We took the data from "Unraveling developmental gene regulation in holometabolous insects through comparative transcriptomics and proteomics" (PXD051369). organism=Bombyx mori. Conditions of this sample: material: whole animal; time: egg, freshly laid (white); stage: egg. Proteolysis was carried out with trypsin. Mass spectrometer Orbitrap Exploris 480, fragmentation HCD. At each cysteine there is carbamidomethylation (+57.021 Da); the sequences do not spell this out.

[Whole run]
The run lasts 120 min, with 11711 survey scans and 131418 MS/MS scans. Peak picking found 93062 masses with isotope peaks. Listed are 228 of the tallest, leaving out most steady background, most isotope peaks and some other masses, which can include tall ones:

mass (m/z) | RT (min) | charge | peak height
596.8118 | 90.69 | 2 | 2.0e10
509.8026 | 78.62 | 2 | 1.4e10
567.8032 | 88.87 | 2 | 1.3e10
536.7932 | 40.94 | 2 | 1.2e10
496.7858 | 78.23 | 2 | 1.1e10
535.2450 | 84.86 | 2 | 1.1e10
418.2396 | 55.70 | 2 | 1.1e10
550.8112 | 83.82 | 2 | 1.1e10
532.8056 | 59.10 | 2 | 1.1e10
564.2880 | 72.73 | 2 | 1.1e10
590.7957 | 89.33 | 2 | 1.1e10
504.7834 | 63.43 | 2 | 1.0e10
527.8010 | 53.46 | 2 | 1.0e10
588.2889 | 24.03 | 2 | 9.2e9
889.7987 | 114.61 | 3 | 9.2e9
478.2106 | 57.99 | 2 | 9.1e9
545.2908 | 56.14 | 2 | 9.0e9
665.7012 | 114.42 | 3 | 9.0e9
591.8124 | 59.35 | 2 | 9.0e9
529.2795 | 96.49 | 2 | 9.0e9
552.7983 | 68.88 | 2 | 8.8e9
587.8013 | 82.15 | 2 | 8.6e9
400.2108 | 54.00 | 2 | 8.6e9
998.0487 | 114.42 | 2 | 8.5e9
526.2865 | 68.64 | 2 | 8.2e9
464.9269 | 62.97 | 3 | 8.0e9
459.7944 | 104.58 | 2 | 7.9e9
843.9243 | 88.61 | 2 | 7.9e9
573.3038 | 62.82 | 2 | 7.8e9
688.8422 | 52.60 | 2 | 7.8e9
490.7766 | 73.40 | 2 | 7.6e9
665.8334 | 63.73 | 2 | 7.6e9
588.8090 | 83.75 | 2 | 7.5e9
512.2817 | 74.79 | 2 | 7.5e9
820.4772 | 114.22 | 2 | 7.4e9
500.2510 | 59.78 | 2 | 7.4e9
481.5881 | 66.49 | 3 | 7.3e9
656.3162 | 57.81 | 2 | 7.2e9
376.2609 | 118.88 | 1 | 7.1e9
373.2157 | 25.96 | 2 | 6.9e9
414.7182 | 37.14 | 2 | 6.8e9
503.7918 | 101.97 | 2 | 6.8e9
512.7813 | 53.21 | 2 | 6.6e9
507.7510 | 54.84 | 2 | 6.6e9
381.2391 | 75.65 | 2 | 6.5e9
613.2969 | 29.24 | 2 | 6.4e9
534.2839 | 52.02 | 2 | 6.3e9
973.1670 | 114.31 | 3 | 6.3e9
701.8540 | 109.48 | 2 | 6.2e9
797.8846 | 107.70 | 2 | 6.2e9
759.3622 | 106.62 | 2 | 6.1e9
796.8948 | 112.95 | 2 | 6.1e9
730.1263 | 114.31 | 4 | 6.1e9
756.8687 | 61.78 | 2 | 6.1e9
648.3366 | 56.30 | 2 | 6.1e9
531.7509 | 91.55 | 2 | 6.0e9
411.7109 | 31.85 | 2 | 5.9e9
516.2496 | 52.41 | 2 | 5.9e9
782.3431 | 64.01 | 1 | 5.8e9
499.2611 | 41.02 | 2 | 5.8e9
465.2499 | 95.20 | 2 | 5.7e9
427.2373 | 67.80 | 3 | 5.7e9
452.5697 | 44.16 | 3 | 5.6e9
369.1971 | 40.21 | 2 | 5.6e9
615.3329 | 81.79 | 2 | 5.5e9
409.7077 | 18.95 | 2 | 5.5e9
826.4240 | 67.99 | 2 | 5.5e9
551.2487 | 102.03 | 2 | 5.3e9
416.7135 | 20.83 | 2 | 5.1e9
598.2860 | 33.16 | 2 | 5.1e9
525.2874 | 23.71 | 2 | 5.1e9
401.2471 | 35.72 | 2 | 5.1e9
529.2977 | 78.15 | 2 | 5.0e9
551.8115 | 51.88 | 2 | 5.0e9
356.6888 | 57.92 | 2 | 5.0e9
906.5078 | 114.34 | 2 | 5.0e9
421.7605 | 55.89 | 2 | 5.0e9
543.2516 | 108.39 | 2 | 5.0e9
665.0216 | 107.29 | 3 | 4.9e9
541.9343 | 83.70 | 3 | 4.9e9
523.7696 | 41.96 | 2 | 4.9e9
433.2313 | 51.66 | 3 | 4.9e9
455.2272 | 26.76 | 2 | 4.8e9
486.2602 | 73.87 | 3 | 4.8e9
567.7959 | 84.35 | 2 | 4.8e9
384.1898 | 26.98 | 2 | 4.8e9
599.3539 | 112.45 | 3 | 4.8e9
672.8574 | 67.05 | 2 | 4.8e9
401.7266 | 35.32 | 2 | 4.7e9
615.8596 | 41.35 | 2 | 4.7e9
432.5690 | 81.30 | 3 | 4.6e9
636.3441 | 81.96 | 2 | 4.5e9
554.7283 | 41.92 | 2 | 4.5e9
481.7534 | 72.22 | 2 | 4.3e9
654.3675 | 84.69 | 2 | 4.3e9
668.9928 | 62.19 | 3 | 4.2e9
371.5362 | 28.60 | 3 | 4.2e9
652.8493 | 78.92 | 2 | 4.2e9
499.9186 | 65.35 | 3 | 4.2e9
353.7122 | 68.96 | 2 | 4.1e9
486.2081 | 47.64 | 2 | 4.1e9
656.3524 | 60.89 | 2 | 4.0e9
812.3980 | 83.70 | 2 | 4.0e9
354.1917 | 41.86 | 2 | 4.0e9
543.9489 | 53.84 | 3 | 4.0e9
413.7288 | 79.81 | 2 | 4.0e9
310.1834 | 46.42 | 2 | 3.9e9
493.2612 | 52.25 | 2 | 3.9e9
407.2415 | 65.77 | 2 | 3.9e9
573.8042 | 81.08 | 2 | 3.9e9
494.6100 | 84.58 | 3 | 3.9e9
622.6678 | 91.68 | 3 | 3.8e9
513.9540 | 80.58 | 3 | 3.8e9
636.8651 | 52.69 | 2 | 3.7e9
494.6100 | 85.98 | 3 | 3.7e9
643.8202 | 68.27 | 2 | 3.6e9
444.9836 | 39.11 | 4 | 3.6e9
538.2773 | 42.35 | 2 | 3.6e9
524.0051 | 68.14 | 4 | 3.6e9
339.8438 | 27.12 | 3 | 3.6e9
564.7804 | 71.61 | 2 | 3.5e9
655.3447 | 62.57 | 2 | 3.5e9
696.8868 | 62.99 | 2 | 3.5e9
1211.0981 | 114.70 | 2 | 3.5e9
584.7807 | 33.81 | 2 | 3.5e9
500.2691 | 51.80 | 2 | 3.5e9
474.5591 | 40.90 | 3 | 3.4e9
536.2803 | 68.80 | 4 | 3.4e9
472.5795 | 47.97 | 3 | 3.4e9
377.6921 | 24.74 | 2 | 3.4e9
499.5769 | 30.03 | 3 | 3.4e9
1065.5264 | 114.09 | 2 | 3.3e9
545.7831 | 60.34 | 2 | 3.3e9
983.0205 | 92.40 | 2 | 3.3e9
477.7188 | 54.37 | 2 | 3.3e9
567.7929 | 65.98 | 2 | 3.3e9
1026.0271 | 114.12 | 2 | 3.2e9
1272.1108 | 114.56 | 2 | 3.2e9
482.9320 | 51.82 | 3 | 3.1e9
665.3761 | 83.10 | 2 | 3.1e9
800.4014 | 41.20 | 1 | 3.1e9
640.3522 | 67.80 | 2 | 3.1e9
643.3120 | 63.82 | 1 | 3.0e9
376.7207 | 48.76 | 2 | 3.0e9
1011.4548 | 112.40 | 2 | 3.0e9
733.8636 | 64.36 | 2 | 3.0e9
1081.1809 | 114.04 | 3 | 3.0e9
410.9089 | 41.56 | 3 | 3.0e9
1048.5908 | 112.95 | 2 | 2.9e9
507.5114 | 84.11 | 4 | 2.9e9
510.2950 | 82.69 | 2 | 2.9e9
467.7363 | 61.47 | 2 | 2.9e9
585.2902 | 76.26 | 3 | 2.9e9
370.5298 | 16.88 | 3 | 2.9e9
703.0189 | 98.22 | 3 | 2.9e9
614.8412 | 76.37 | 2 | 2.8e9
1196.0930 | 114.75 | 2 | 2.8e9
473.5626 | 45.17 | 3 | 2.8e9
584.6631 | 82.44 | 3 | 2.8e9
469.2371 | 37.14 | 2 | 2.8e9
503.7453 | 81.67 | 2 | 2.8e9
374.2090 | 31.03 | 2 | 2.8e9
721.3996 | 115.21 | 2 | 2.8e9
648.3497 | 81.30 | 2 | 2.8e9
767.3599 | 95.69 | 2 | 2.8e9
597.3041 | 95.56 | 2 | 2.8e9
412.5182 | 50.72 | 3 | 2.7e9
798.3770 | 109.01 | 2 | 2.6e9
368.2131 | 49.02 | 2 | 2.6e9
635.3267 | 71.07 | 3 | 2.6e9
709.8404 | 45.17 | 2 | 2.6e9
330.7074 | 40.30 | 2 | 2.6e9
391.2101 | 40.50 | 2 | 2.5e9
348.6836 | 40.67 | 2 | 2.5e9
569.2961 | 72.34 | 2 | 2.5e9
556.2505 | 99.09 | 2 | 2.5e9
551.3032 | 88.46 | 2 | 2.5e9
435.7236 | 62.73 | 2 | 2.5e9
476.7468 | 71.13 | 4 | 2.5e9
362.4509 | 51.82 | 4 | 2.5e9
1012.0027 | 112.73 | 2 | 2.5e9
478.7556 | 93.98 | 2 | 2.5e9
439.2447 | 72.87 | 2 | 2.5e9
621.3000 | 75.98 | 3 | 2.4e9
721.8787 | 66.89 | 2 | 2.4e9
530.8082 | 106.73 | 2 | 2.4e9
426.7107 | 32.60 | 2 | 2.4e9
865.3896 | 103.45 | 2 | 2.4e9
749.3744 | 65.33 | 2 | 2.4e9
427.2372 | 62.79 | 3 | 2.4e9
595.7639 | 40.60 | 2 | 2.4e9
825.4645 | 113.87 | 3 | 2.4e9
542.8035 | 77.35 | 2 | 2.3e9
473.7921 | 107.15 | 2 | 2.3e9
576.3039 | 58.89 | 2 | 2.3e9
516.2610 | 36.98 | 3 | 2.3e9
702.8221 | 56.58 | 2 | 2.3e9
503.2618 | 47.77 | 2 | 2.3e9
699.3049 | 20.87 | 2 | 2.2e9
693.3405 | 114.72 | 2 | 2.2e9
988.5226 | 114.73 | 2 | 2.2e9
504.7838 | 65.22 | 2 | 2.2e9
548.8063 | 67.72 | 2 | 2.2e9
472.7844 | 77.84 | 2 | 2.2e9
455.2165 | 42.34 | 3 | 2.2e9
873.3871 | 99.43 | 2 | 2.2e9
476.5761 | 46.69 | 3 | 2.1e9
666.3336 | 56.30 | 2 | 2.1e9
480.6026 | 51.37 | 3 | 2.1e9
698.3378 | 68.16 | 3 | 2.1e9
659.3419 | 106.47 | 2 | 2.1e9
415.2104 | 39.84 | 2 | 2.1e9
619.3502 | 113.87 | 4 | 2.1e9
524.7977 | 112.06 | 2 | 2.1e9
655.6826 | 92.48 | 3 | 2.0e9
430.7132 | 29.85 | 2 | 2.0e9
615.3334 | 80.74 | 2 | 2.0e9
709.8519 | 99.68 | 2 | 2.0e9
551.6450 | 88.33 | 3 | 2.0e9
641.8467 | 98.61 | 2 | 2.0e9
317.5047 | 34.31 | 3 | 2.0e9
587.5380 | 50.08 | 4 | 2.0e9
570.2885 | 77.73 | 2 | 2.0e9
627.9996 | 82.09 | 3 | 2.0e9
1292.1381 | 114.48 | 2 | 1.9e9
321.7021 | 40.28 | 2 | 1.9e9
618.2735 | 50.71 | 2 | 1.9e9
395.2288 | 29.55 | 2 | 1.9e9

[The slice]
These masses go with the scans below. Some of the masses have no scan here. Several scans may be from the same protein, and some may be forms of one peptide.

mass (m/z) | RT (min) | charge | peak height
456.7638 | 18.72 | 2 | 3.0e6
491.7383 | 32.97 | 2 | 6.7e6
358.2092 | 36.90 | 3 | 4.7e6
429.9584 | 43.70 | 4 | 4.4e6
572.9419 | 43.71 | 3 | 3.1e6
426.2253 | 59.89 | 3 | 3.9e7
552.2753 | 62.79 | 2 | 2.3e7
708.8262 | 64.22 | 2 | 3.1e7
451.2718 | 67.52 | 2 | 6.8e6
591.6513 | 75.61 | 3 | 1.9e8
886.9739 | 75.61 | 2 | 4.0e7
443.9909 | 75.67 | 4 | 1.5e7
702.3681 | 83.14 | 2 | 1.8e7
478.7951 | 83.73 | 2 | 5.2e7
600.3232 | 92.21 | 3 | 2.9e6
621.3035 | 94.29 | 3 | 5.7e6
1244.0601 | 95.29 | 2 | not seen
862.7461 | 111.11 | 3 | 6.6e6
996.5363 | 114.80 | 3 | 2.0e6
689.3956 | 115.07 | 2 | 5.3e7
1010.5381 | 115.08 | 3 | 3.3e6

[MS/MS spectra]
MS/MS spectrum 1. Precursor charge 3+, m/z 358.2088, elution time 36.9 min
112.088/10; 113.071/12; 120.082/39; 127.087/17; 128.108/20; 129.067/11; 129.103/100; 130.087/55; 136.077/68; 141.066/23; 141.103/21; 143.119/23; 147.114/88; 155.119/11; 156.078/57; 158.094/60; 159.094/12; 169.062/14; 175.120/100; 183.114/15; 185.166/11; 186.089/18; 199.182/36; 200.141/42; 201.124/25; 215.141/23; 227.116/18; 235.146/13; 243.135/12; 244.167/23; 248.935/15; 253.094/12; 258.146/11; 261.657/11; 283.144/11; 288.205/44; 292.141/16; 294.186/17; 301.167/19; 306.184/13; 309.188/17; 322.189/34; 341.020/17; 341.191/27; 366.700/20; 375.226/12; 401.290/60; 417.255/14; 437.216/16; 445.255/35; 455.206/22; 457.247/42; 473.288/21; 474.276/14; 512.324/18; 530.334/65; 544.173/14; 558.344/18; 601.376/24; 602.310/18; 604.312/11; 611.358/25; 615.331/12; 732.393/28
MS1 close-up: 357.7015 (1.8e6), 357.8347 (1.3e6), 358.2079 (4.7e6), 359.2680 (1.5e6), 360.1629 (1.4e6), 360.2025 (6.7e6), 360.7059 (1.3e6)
Likeliest peptide: NILDNKVEK
ID confidence: 0.90
Other contenders: -
Fragment assignments: 129.10 y1-H2O, 130.09 y1-NH3, 147.11 y1, 200.14 a2, 258.15 y2-H2O, 309.19 y5(2+), 366.70 y6(2+), 375.23 y3, 732.39 y6

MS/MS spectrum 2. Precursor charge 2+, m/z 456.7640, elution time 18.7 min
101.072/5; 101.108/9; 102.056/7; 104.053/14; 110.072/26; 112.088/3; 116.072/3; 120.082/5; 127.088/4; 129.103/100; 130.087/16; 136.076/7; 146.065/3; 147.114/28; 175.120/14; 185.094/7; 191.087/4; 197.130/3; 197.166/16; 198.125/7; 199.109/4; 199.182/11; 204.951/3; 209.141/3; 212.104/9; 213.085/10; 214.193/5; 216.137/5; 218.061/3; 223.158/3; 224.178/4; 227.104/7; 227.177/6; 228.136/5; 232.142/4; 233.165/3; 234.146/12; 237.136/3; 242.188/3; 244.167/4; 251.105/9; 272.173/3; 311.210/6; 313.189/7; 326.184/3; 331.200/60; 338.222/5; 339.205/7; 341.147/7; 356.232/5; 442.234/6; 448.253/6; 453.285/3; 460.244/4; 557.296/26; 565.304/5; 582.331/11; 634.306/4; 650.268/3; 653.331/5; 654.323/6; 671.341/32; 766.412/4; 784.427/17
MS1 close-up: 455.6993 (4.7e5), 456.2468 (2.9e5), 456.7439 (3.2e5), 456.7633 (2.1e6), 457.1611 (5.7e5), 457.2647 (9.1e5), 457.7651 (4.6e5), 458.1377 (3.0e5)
Likeliest peptide: KINPEPSK
ID confidence: 0.99
Other contenders: -
Fragment assignments: 101.11 a1, 102.06 Imm-E, 129.10 y1-H2O, 130.09 y1-NH3, 147.11 y1, 185.09 int. PS, 199.11 int. PE-CO, 212.10 int. NP, 214.19 a2, 216.14 y2-H2O, 224.18 b2-H2O, 227.10 int. PE, 228.14 int. IN, 234.15 y2, 242.19 b2, 313.19 y3-H2O, 331.20 y3, 338.22 b3-H2O, 339.21 b3-NH3, 341.15 int. NPE, 356.23 b3, 442.23 y4-H2O, 448.25 prec-NH3(2+), 453.29 b4, 460.24 y4, 557.30 y5, 565.30 b5-NH3, 582.33 b5, 653.33 y6-H2O, 671.34 y6, 766.41 b7, 784.43 y7

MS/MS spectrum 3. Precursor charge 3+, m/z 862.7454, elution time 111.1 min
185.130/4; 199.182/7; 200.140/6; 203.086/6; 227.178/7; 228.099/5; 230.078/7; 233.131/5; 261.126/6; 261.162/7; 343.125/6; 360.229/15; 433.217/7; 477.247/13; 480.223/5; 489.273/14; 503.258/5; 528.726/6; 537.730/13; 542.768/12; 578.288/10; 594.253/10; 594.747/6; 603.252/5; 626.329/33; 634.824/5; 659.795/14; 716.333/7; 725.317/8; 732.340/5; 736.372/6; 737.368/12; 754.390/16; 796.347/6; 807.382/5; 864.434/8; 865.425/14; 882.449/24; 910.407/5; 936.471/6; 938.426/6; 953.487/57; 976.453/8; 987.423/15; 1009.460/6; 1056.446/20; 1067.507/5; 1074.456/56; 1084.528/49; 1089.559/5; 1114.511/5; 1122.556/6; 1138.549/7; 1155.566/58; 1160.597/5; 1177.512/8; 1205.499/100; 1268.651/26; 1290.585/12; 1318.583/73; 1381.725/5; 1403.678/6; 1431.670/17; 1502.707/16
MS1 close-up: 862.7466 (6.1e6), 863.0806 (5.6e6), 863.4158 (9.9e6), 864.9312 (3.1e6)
Likeliest peptide: [+42.0106]-ANDPERFDSMLLAMAQQHEGGVK
ID confidence: 0.99
Other contenders: -
Fragment assignments: 185.13 int. LA, 199.18 int. LL-CO, 203.09 int. AM, 227.18 int. LL, 228.10 b2, 230.08 int. ND, 343.13 b3, 360.23 y4, 433.22 y8-NH3(2+), 477.25 y9(2+), 489.27 y5, 528.73 b9-H2O(2+), 537.73 b9(2+), 542.77 y10(2+), 578.29 y11(2+), 594.25 b10-H2O(2+), 603.25 b10(2+), 626.33 y6, 634.82 y12(2+), 659.80 b11(2+), 716.33 b12(2+), 732.34 int. PERFDS, 736.37 y7-H2O, 737.37 y7-NH3, 754.39 y7, 864.43 y8-H2O, 865.43 y8-NH3, 882.45 y8, 953.49 y9, 987.42 b8, 1056.45 b9-H2O, 1067.51 y10-NH3, 1074.46 b9, 1084.53 y10, 1122.56 y20(2+), 1138.55 y11-NH3, 1155.57 y11, 1205.50 b10, 1268.65 y12, 1290.59 a11, 1318.58 b11, 1381.73 y13, 1403.68 a12, 1431.67 b12, 1502.71 b13

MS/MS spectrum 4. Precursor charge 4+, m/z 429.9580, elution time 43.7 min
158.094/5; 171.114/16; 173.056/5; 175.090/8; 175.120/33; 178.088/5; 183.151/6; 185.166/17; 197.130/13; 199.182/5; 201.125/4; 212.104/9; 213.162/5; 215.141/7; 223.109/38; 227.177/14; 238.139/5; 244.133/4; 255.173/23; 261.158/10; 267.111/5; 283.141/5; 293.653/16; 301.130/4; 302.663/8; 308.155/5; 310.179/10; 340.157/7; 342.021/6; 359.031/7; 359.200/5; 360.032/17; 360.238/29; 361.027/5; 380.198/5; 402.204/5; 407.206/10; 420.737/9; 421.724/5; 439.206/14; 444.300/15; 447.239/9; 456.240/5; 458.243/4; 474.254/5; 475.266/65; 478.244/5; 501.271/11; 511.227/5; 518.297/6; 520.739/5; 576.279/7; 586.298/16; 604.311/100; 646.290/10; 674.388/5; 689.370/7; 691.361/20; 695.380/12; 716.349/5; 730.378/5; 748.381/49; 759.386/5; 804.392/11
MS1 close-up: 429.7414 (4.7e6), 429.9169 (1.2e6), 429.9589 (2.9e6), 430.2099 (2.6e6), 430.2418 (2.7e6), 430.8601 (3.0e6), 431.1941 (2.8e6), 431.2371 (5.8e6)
Likeliest peptide: LKPNAGN[+0.9840]GCDLEHYK
ID confidence: 0.55
Other contenders: LKPN[+0.9840]AGNGCDLEHYK, probability 0.10
Fragment assignments, assuming the first: 310.18 y2, 447.24 y3, 511.23 y8(2+), 576.28 y4, 689.37 y5, 804.39 y6

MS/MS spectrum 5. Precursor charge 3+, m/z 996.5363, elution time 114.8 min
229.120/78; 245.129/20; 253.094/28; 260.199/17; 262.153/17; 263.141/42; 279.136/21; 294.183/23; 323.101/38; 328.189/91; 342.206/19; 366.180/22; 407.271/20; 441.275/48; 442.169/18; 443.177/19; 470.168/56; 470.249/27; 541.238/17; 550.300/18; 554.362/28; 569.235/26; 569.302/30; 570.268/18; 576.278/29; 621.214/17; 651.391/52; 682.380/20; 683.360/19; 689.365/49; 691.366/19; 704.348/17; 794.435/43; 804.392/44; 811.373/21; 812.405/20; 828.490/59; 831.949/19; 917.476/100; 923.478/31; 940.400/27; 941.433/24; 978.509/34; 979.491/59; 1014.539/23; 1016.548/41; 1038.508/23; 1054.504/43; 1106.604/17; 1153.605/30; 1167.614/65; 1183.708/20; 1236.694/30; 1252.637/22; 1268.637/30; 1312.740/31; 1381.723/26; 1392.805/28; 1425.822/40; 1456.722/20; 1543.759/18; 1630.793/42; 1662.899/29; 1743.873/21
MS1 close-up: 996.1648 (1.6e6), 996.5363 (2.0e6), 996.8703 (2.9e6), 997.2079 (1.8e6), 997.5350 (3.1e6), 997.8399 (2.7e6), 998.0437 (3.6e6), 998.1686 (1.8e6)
Likeliest peptide: DLVILLYETALLSSGFTLDEPQVHASR
ID confidence: 0.99
Other contenders: -
Fragment assignments: 229.12 b2, 245.13 y2-NH3, 262.15 y2, 328.19 b3, 441.28 b4, 470.25 y4, 554.36 b5, 794.44 y7, 923.48 y8, 1038.51 y9, 1252.64 y11, 1456.72 y13, 1543.76 y14, 1630.79 y15, 1743.87 y16

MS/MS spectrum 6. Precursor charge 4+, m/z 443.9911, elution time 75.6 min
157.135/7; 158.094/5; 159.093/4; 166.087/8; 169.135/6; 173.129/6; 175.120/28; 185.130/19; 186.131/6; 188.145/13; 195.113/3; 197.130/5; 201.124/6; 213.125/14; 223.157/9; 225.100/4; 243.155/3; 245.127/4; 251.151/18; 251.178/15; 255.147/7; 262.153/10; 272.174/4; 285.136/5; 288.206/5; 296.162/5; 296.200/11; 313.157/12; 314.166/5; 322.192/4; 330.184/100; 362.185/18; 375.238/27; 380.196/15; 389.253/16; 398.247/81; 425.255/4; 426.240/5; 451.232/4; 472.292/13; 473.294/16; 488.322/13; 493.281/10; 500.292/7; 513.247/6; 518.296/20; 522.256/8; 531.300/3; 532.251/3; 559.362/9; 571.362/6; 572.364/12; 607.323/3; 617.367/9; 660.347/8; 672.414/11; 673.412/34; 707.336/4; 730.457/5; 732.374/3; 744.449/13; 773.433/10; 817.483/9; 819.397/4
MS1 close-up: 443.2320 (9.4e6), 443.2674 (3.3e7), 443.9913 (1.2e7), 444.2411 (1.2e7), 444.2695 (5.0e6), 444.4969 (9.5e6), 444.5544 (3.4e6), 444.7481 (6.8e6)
Likeliest peptide: HLEINPDHSIVETLR
ID confidence: 0.99
Other contenders: -
Fragment assignments: 158.09 y1-NH3, 175.12 y1, 223.16 a2, 251.15 b2, 288.21 y2, 362.19 b3-H2O, 380.20 b3, 389.25 y3, 493.28 b4, 500.29 y4-H2O, 513.25 b9-H2O(2+), 518.30 y4, 522.26 b9(2+), 607.32 b5, 617.37 y5, 730.46 y6, 817.48 y7, 819.40 b7

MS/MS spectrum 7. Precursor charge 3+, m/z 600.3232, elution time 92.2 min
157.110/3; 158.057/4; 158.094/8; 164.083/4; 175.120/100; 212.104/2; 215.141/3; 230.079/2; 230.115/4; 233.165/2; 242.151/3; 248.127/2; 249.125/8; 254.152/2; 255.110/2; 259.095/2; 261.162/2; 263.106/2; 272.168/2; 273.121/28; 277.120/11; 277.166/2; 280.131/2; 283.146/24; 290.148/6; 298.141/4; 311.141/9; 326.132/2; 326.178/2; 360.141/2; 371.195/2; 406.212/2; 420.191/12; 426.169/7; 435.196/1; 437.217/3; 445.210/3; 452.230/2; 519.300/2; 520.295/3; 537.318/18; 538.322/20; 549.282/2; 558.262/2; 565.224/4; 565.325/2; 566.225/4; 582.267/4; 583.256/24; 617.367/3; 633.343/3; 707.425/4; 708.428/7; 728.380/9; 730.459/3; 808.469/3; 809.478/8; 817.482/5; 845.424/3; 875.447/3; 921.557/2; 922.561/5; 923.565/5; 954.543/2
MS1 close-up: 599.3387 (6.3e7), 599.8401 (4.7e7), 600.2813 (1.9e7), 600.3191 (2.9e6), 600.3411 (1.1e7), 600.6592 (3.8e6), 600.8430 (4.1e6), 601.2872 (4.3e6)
Compared with scan 6, this peptide measures about 26.01 Da heavier. Shared peaks include that scan's y1, y5, y6 and y7. Shifted by that mass: scan 6's b2 to 277.17, b3 to 406.21, b4 to 519.30, b5 to 633.34, b7 to 845.42.
Likeliest peptide: [+26.0157]-HLEINPDHSIVETLR
ID confidence: 0.90
Other contenders: -
Fragment assignments: 157.11 y1-H2O, 158.09 y1-NH3, 164.08 b1, 175.12 y1, 277.17 b2, 406.21 b3, 519.30 b4, 617.37 y5, 633.34 b5, 730.46 y6, 817.48 y7, 845.42 b7, 954.54 y8

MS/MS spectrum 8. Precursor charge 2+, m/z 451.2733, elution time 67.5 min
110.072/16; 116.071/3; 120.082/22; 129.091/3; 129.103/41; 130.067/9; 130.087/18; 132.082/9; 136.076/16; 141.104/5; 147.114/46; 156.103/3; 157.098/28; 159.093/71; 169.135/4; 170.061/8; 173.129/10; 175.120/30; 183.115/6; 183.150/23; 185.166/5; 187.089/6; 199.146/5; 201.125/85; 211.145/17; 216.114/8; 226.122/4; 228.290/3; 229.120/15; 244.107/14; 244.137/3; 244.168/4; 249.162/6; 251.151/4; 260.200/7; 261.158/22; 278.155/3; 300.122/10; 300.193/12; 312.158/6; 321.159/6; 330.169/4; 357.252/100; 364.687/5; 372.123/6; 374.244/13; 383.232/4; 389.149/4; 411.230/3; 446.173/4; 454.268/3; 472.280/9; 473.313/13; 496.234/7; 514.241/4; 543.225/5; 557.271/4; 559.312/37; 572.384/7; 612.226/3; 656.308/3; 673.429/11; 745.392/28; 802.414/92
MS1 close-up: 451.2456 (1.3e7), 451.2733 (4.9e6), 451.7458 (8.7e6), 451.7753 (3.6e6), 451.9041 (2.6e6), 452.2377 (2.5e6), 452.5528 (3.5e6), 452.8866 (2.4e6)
Likeliest peptide: DLTVVINK
ID confidence: 0.95
Other contenders: -
Fragment assignments: 129.10 y1-H2O, 130.09 y1-NH3, 147.11 y1, 201.13 a2, 229.12 b2, 261.16 y2, 300.19 int. TVV, 312.16 b3-H2O, 330.17 b3, 374.24 y3, 411.23 b4-H2O, 473.31 y4, 572.38 y5, 673.43 y6

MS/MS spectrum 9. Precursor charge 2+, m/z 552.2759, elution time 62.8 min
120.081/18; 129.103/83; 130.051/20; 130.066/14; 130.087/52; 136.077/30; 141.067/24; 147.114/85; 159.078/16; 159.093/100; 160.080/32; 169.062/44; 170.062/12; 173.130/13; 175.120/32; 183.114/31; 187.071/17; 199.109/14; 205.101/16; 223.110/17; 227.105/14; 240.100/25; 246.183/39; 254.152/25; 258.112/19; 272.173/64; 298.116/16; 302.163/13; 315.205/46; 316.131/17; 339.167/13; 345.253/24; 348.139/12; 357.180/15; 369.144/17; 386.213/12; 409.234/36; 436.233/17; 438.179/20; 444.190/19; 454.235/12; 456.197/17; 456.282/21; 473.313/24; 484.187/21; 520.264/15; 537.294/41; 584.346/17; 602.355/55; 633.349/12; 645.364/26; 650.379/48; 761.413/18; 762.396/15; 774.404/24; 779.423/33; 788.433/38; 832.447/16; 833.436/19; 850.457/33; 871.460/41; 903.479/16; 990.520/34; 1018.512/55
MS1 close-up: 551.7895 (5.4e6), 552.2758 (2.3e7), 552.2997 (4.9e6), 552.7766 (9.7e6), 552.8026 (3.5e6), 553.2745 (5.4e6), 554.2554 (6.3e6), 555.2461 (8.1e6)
Likeliest peptide: EGEWEQVVK
ID confidence: 0.99
Other contenders: -
Fragment assignments: 129.10 y1-H2O, 130.09 y1-NH3, 147.11 y1, 159.08 a2, 159.09 Imm-W, 169.06 b2-H2O, 187.07 b2, 246.18 y2, 339.17 int. EQV-H2O, 345.25 y3, 357.18 int. EQV, 386.21 y6-NH3(2+), 444.19 int. WEQ, 456.28 y4-NH3, 473.31 y4, 484.19 b4-H2O, 584.35 y5-H2O, 602.36 y5, 788.43 y6

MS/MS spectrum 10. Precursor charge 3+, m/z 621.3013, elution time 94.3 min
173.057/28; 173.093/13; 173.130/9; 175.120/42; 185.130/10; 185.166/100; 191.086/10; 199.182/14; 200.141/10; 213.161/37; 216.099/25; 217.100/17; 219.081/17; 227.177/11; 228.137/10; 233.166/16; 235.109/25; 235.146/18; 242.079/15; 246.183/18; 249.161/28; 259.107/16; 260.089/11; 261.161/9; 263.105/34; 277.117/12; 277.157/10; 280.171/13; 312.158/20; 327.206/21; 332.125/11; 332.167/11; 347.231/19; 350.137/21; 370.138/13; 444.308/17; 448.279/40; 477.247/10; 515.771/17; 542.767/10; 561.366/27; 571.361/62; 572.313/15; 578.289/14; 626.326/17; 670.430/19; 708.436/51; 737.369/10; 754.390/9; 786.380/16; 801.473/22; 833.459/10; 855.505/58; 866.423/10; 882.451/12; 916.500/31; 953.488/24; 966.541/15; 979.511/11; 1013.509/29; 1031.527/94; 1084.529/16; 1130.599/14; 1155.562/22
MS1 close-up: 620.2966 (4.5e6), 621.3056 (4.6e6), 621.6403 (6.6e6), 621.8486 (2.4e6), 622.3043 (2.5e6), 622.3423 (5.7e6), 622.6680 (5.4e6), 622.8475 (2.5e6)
Relative to scan 3, the neutral mass is about 724.33 Da lighter. The peaks in common include that scan's y7, y8, y9, y9(2+), y10, y10(2+), y11 and y11(2+).
Likeliest peptide: FDSMLLAMAQQHEGGVK
ID confidence: 0.90
Other contenders: -
Fragment assignments: 235.11 a2, 246.18 y2, 263.11 b2, 332.13 b3-H2O, 350.14 b3, 477.25 y9(2+), 542.77 y10(2+), 578.29 y11(2+), 626.33 y6, 737.37 y7-NH3, 754.39 y7, 882.45 y8, 953.49 y9, 1084.53 y10, 1155.56 y11

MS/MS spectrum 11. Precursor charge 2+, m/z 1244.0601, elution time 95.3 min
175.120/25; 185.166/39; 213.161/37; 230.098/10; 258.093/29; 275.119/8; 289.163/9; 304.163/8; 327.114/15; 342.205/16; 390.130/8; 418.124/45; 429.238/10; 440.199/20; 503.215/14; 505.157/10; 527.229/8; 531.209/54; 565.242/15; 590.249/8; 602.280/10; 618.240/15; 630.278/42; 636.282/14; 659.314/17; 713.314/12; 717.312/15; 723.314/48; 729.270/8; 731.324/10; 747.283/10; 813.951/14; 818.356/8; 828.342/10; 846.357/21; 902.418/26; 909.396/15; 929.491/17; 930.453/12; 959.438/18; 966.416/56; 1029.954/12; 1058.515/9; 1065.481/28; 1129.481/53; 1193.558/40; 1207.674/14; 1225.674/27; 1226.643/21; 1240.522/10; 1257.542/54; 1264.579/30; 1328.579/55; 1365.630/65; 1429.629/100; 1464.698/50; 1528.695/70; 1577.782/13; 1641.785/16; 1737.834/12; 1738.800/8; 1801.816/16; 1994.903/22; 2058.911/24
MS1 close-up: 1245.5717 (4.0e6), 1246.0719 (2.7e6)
Likeliest peptide: LVESPCCIVTAQYGWSANM[+15.9949]ER
ID confidence: 0.99
Other contenders: -
Fragment assignments: 175.12 y1, 185.17 a2, 213.16 b2, 230.10 int. PC-CO, 258.09 int. PC, 304.16 y2, 342.21 b3, 418.12 int. PCC, 429.24 b4, 505.16 int. SPCC, 531.21 int. PCCI, 565.24 y4, 630.28 int. PCCIV, 636.28 y5, 659.31 y6-CH4SO, 723.31 y6, 731.32 int. PCCIVT, 818.36 a7, 828.34 b7-H2O, 846.36 b7, 902.42 y8-CH4SO, 909.40 y7, 959.44 b8, 966.42 y8, 1029.95 y17(2+), 1058.52 b9, 1065.48 y9-CH4SO, 1129.48 y9, 1240.52 y10-NH3, 1257.54 y10, 1264.58 y11-CH4SO, 1328.58 y11, 1365.63 y12-CH4SO, 1429.63 y12, 1464.70 y13-CH4SO, 1528.70 y13, 1577.78 y14-CH4SO, 1641.79 y14, 1801.82 y15, 1994.90 y17-CH4SO, 2058.91 y17

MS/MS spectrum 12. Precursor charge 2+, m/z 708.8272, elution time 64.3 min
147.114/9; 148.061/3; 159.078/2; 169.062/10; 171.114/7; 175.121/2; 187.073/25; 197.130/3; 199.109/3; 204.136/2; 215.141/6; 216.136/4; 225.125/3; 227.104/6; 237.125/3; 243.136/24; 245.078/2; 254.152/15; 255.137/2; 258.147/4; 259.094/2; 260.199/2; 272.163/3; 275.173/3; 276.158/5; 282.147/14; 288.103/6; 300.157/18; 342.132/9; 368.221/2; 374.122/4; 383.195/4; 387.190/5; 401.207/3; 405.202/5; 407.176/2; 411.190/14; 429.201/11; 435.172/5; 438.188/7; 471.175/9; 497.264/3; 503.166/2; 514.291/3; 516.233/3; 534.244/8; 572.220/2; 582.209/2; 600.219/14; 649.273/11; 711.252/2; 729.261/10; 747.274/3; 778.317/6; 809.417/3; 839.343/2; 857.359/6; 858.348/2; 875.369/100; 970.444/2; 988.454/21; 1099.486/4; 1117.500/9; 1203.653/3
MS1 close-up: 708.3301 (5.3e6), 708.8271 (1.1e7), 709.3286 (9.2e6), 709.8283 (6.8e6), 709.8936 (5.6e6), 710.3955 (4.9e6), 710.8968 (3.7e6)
Likeliest peptide: EGLELPEDEEEK
ID confidence: 0.99
Other contenders: -
Fragment assignments: 147.11 y1, 159.08 a2, 169.06 b2-H2O, 171.11 int. GL, 187.07 b2, 199.11 int. PE-CO, 215.14 int. LE-CO, 225.13 int. LE-H2O, 227.10 int. PE, 243.14 int. LE, 245.08 int. ED, 258.15 y2-H2O, 259.09 int. EE, 272.16 a3, 276.16 y2, 282.15 b3-H2O, 300.16 b3, 342.13 int. PED, 374.12 int. EDE, 387.19 y3-H2O, 401.21 a4, 405.20 y3, 411.19 b4-H2O, 429.20 b4, 438.19 y7(2+), 471.18 int. PEDE, 503.17 int. EDEE, 516.23 y4-H2O, 534.24 y4, 600.22 int. PEDEE, 649.27 y5, 729.26 int. PEDEEE, 778.32 y6, 857.36 y7-H2O, 858.35 y7-NH3, 875.37 y7, 970.44 y8-H2O, 988.45 y8, 1099.49 y9-H2O, 1117.50 y9

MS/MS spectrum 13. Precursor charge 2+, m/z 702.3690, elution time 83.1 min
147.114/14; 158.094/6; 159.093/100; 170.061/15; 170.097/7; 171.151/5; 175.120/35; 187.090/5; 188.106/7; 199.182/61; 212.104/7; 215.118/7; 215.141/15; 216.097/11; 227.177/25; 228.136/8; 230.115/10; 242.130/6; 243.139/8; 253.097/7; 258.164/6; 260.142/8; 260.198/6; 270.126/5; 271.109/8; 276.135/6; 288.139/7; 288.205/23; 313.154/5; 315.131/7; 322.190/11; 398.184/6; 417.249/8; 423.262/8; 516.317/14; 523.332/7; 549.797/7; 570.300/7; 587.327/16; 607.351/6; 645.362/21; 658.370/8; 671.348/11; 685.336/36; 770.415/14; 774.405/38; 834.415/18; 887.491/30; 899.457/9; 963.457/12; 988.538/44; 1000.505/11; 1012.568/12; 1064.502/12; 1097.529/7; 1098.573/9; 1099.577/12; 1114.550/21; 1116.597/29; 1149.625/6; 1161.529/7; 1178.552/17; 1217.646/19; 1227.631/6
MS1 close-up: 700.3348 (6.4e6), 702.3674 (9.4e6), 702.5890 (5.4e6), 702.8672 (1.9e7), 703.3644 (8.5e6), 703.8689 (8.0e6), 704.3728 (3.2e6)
Likeliest peptide: WTQTLEEVEIR
ID confidence: 0.99
Other contenders: -
Fragment assignments: 158.09 y1-NH3, 159.09 Imm-W, 175.12 y1, 212.10 int. TQ-H2O, 215.14 int. TL, 230.12 int. TQ, 260.14 a2, 270.13 b2-H2O, 288.14 b2, 288.21 y2, 398.18 b3-H2O, 417.25 y3, 516.32 y4, 549.80 y9-H2O(2+), 645.36 y5, 774.41 y6, 887.49 y7, 988.54 y8, 1099.58 y9-NH3, 1116.60 y9, 1217.65 y10

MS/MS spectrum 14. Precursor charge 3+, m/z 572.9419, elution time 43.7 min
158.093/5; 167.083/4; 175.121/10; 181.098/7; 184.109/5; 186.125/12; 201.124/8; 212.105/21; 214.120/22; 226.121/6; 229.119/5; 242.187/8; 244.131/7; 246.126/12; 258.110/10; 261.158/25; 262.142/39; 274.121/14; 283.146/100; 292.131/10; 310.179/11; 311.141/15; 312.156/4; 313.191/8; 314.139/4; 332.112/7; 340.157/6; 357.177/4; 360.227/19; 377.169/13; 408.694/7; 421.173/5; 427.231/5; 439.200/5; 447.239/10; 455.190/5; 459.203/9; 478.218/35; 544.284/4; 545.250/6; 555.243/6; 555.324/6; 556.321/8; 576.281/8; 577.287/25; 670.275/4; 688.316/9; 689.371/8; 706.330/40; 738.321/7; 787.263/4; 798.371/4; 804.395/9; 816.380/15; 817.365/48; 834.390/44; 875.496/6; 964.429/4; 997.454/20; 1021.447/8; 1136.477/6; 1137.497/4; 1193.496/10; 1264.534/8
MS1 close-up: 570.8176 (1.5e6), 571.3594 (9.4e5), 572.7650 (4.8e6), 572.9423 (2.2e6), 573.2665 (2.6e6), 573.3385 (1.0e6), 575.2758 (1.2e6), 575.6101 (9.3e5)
Likeliest peptide: LKPNAGN[+0.9840]GCDLEHYK
ID confidence: 0.90
Other contenders: -
Fragment assignments: 242.19 b2, 310.18 y2, 447.24 y3, 576.28 y4, 689.37 y5, 738.32 y13(2+), 804.40 y6, 964.43 y7, 1021.45 y8, 1136.48 y9, 1193.50 y10, 1264.53 y11

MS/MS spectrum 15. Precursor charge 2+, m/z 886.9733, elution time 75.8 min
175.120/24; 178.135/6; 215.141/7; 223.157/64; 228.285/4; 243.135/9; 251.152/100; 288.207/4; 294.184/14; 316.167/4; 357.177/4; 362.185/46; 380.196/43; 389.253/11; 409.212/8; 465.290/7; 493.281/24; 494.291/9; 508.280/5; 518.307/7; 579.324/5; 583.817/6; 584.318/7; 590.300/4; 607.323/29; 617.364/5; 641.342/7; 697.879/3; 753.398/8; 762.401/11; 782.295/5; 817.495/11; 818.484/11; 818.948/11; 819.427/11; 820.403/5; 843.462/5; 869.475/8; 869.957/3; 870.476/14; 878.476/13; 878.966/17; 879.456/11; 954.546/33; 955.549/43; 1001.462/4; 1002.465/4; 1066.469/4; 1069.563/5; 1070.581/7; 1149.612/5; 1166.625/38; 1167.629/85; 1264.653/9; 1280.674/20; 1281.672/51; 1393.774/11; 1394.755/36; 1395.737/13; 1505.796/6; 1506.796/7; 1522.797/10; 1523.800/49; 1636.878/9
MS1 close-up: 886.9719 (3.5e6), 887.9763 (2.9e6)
The same neutral mass as scan 6, at another charge and at about the same time. Recurring here: scan 6's b2, b3, b4, b5, y1, y2, y3 and y5.
Likeliest peptide: HLEINPDHSIVETLR
ID confidence: 0.99
Other contenders: -
Fragment assignments: 175.12 y1, 215.14 int. TL, 223.16 a2, 243.14 int. LE, 251.15 b2, 288.21 y2, 357.18 int. EIN, 362.19 b3-H2O, 380.20 b3, 389.25 y3, 493.28 b4, 583.82 y10(2+), 584.32 y10(2+)+i, 590.30 b5-NH3, 607.32 b5, 617.36 y5, 954.55 y8, 1069.56 y9, 1166.63 y10, 1280.67 y11, 1522.80 y13

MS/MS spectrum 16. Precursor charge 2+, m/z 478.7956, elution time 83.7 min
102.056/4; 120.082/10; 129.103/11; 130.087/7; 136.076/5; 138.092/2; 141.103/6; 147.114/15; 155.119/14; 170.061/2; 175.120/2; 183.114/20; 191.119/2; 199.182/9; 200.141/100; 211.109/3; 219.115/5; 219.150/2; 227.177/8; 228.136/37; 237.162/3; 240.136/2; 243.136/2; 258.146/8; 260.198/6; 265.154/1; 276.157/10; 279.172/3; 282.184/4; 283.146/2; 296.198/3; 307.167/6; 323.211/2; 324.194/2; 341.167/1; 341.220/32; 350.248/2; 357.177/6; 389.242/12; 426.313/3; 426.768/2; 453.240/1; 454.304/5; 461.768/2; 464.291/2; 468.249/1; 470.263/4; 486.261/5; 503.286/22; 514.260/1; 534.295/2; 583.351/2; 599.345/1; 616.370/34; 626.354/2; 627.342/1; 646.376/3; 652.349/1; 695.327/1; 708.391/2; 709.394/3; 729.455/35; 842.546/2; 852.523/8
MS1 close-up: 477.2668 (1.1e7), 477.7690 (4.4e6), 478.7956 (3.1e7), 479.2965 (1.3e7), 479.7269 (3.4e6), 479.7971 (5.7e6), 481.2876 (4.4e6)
Likeliest peptide: NLLINLEK
ID confidence: 0.99
Other contenders: -
Fragment assignments: 102.06 Imm-E, 129.10 y1-H2O, 130.09 y1-NH3, 147.11 y1, 199.18 int. LL-CO, 200.14 a2, 211.11 b2-NH3, 227.18 int. LL, 228.14 b2, 243.14 int. LE, 258.15 y2-H2O, 276.16 y2, 323.21 b3-H2O, 324.19 b3-NH3, 341.22 b3, 357.18 int. NLE, 389.24 y3, 426.31 a4, 454.30 b4, 470.26 int. INLE, 486.26 y4-NH3, 503.29 y4, 599.35 y5-NH3, 616.37 y5, 729.46 y6, 842.55 y7

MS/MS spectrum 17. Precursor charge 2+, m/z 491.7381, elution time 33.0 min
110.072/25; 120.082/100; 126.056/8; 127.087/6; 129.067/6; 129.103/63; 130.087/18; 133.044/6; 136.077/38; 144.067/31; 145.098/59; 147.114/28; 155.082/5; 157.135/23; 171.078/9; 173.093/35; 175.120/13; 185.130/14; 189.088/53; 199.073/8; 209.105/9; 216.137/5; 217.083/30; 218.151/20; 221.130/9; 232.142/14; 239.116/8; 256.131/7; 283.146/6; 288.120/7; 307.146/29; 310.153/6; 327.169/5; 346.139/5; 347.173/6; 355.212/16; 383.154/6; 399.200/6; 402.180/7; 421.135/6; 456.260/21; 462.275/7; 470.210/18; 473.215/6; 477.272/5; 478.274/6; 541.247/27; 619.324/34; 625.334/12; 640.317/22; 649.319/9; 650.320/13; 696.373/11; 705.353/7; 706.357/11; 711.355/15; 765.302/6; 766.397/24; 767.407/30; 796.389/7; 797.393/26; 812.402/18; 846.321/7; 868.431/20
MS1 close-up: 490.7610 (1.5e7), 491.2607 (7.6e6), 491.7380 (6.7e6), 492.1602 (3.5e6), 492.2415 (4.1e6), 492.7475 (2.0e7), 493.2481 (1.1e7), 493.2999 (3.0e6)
Likeliest peptide: DTFYTHAK
ID confidence: 0.99
Other contenders: -
Fragment assignments: 110.07 Imm-H, 120.08 Imm-F, 129.10 y1-H2O, 130.09 y1-NH3, 136.08 Imm-Y, 147.11 y1, 189.09 a2, 199.07 b2-H2O, 217.08 b2, 218.15 y2, 310.15 int. THA, 346.14 b3-H2O, 355.21 y3, 402.18 int. YTH, 456.26 y4, 473.22 int. YTHA, 619.32 y5, 766.40 y6
Probably mixed in: SEAAYVTSR, 2+, precursor 492.24. Ions: 175.12 y1, 288.12 b3, 625.33 y5, 696.37 y6, 767.41 y7

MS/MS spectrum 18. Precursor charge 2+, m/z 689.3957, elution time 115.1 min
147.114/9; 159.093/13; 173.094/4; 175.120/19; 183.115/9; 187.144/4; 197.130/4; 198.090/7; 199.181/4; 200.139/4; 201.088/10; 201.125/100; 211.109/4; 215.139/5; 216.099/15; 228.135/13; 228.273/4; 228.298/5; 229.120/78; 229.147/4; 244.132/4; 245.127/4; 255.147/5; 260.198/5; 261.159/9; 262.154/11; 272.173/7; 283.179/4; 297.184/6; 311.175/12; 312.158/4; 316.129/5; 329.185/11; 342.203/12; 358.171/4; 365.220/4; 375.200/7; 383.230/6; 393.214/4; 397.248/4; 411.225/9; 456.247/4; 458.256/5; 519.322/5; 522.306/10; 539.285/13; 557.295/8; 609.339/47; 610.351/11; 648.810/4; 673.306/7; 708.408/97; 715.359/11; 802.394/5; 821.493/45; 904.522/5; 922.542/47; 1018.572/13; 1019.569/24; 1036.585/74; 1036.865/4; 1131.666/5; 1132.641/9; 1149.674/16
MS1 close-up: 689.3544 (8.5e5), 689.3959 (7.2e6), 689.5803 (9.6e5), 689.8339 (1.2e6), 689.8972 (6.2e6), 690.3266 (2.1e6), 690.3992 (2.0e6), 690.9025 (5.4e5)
Likeliest peptide: DLLNTIVSFLSR
ID confidence: 0.99
Other contenders: -
Fragment assignments: 175.12 y1, 187.14 int. TI-CO, 197.13 int. TI-H2O, 198.09 int. NT-H2O, 200.14 int. LN-CO, 201.13 a2, 211.11 b2-H2O, 215.14 int. TI, 216.10 int. NT, 228.14 int. LN, 229.12 b2, 245.13 y2-NH3, 261.16 int. FL, 262.15 y2, 311.18 int. LNT-H2O, 329.19 int. LNT, 342.20 b3, 456.25 b4, 522.31 y4, 539.29 b5-H2O, 557.30 b5, 609.34 y5, 708.41 y6, 821.49 y7, 904.52 y8-H2O, 922.54 y8, 1018.57 y9-H2O, 1036.59 y9, 1131.67 y10-H2O, 1132.64 y10-NH3, 1149.67 y10

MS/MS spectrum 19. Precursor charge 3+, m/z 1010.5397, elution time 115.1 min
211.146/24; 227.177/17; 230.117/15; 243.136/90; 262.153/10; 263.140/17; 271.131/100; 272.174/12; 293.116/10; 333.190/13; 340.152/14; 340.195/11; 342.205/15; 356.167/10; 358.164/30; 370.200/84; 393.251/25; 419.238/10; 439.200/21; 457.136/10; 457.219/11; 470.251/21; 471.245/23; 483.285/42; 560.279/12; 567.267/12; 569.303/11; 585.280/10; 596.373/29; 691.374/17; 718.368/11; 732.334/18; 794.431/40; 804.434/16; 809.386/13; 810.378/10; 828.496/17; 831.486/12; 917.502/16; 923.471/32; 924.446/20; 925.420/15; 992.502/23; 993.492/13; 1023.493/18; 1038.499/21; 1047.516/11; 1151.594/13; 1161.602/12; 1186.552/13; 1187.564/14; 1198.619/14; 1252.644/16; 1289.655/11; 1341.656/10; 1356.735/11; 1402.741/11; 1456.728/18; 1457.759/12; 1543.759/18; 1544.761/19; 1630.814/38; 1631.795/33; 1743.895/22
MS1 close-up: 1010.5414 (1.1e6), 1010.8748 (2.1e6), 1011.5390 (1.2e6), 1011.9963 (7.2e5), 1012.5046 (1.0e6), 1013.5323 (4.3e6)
Relative to scan 5, this peptide measures about 42.01 Da heavier. The peaks in common include scan 5's y4, y7, y8, y9, y11, y13, y14 and y16. Moved by the same mass: that scan's b2 to 271.13, b3 to 370.20, b4 to 483.29, b5 to 596.37.
Likeliest peptide: [+42.0106]-DLVILLYETALLSSGFTLDEPQVHASR
ID confidence: 0.85
Other contenders: -
Fragment assignments: 227.18 int. IL, 243.14 a2, 262.15 y2, 271.13 b2, 293.12 int. YE, 333.19 y3, 340.15 int. LDE-H2O, 342.21 a3, 358.16 int. LDE, 370.20 b3, 470.25 y4, 483.29 b4, 596.37 b5, 794.43 y7, 923.47 y8, 1038.50 y9, 1151.59 y10, 1252.64 y11, 1456.73 y13, 1543.76 y14, 1544.76 y14+i, 1743.90 y16

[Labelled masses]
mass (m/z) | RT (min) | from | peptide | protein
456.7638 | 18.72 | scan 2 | KINPEPSK | Nuclear migration protein nudC (Q2F5N8)
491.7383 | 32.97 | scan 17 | DTFYTHAK | Nuclear migration protein nudC (Q2F5N8)
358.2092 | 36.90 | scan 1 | NILDNKVEK | Hsp83
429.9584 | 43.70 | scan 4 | LKPNAGN[+0.9840]GCDLEHYK (uncertain) | Nuclear migration protein nudC (Q2F5N8), if the peptide is right
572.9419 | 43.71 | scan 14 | LKPNAGN[+0.9840]GCDLEHYK | Nuclear migration protein nudC (Q2F5N8)
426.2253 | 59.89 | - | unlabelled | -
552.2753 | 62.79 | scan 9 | EGEWEQVVK | Nuclear migration protein nudC (Q2F5N8)
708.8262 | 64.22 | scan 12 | EGLELPEDEEEK | Hsp83
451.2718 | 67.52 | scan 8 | DLTVVINK | Nuclear migration protein nudC (Q2F5N8)
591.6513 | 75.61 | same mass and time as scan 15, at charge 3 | HLEINPDHSIVETLR | Hsp83
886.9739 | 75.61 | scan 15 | HLEINPDHSIVETLR | Hsp83
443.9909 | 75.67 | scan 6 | HLEINPDHSIVETLR | Hsp83
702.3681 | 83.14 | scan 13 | WTQTLEEVEIR | Nuclear migration protein nudC (Q2F5N8)
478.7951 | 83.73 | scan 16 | NLLINLEK | Nuclear migration protein nudC (Q2F5N8)
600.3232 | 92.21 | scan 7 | [+26.0157]-HLEINPDHSIVETLR | Hsp83
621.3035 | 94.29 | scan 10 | FDSMLLAMAQQHEGGVK | Nuclear migration protein nudC (Q2F5N8)
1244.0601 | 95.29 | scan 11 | LVESPCCIVTAQYGWSANM[+15.9949]ER | Hsp83
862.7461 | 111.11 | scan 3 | [+42.0106]-ANDPERFDSMLLAMAQQHEGGVK | Nuclear migration protein nudC (Q2F5N8)
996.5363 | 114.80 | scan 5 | DLVILLYETALLSSGFTLDEPQVHASR | Hsp83
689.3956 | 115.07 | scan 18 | DLLNTIVSFLSR | Nuclear migration protein nudC (Q2F5N8)
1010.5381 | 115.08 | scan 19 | [+42.0106]-DLVILLYETALLSSGFTLDEPQVHASR | Hsp83

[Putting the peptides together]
- Scans 1, 5, 6, 7, 11, 12, 15 and 19: 5 peptides of Heat shock protein 83 (Hsp83, Q9BLC5). These scans cover residues 532-543, 562-570, 577-597, 618-632 and 646-672 of its 716 residues.
- Scans 2, 3, 8, 9, 10, 13, 14, 16, 17 and 18: 10 peptides of Nuclear migration protein nudC (692957, Q2F5N8). These scans cover residues 2-36, 46-62, 156-181, 192-199, 235-242 and 263-270 of its 326 residues. Scan 4 may belong here too.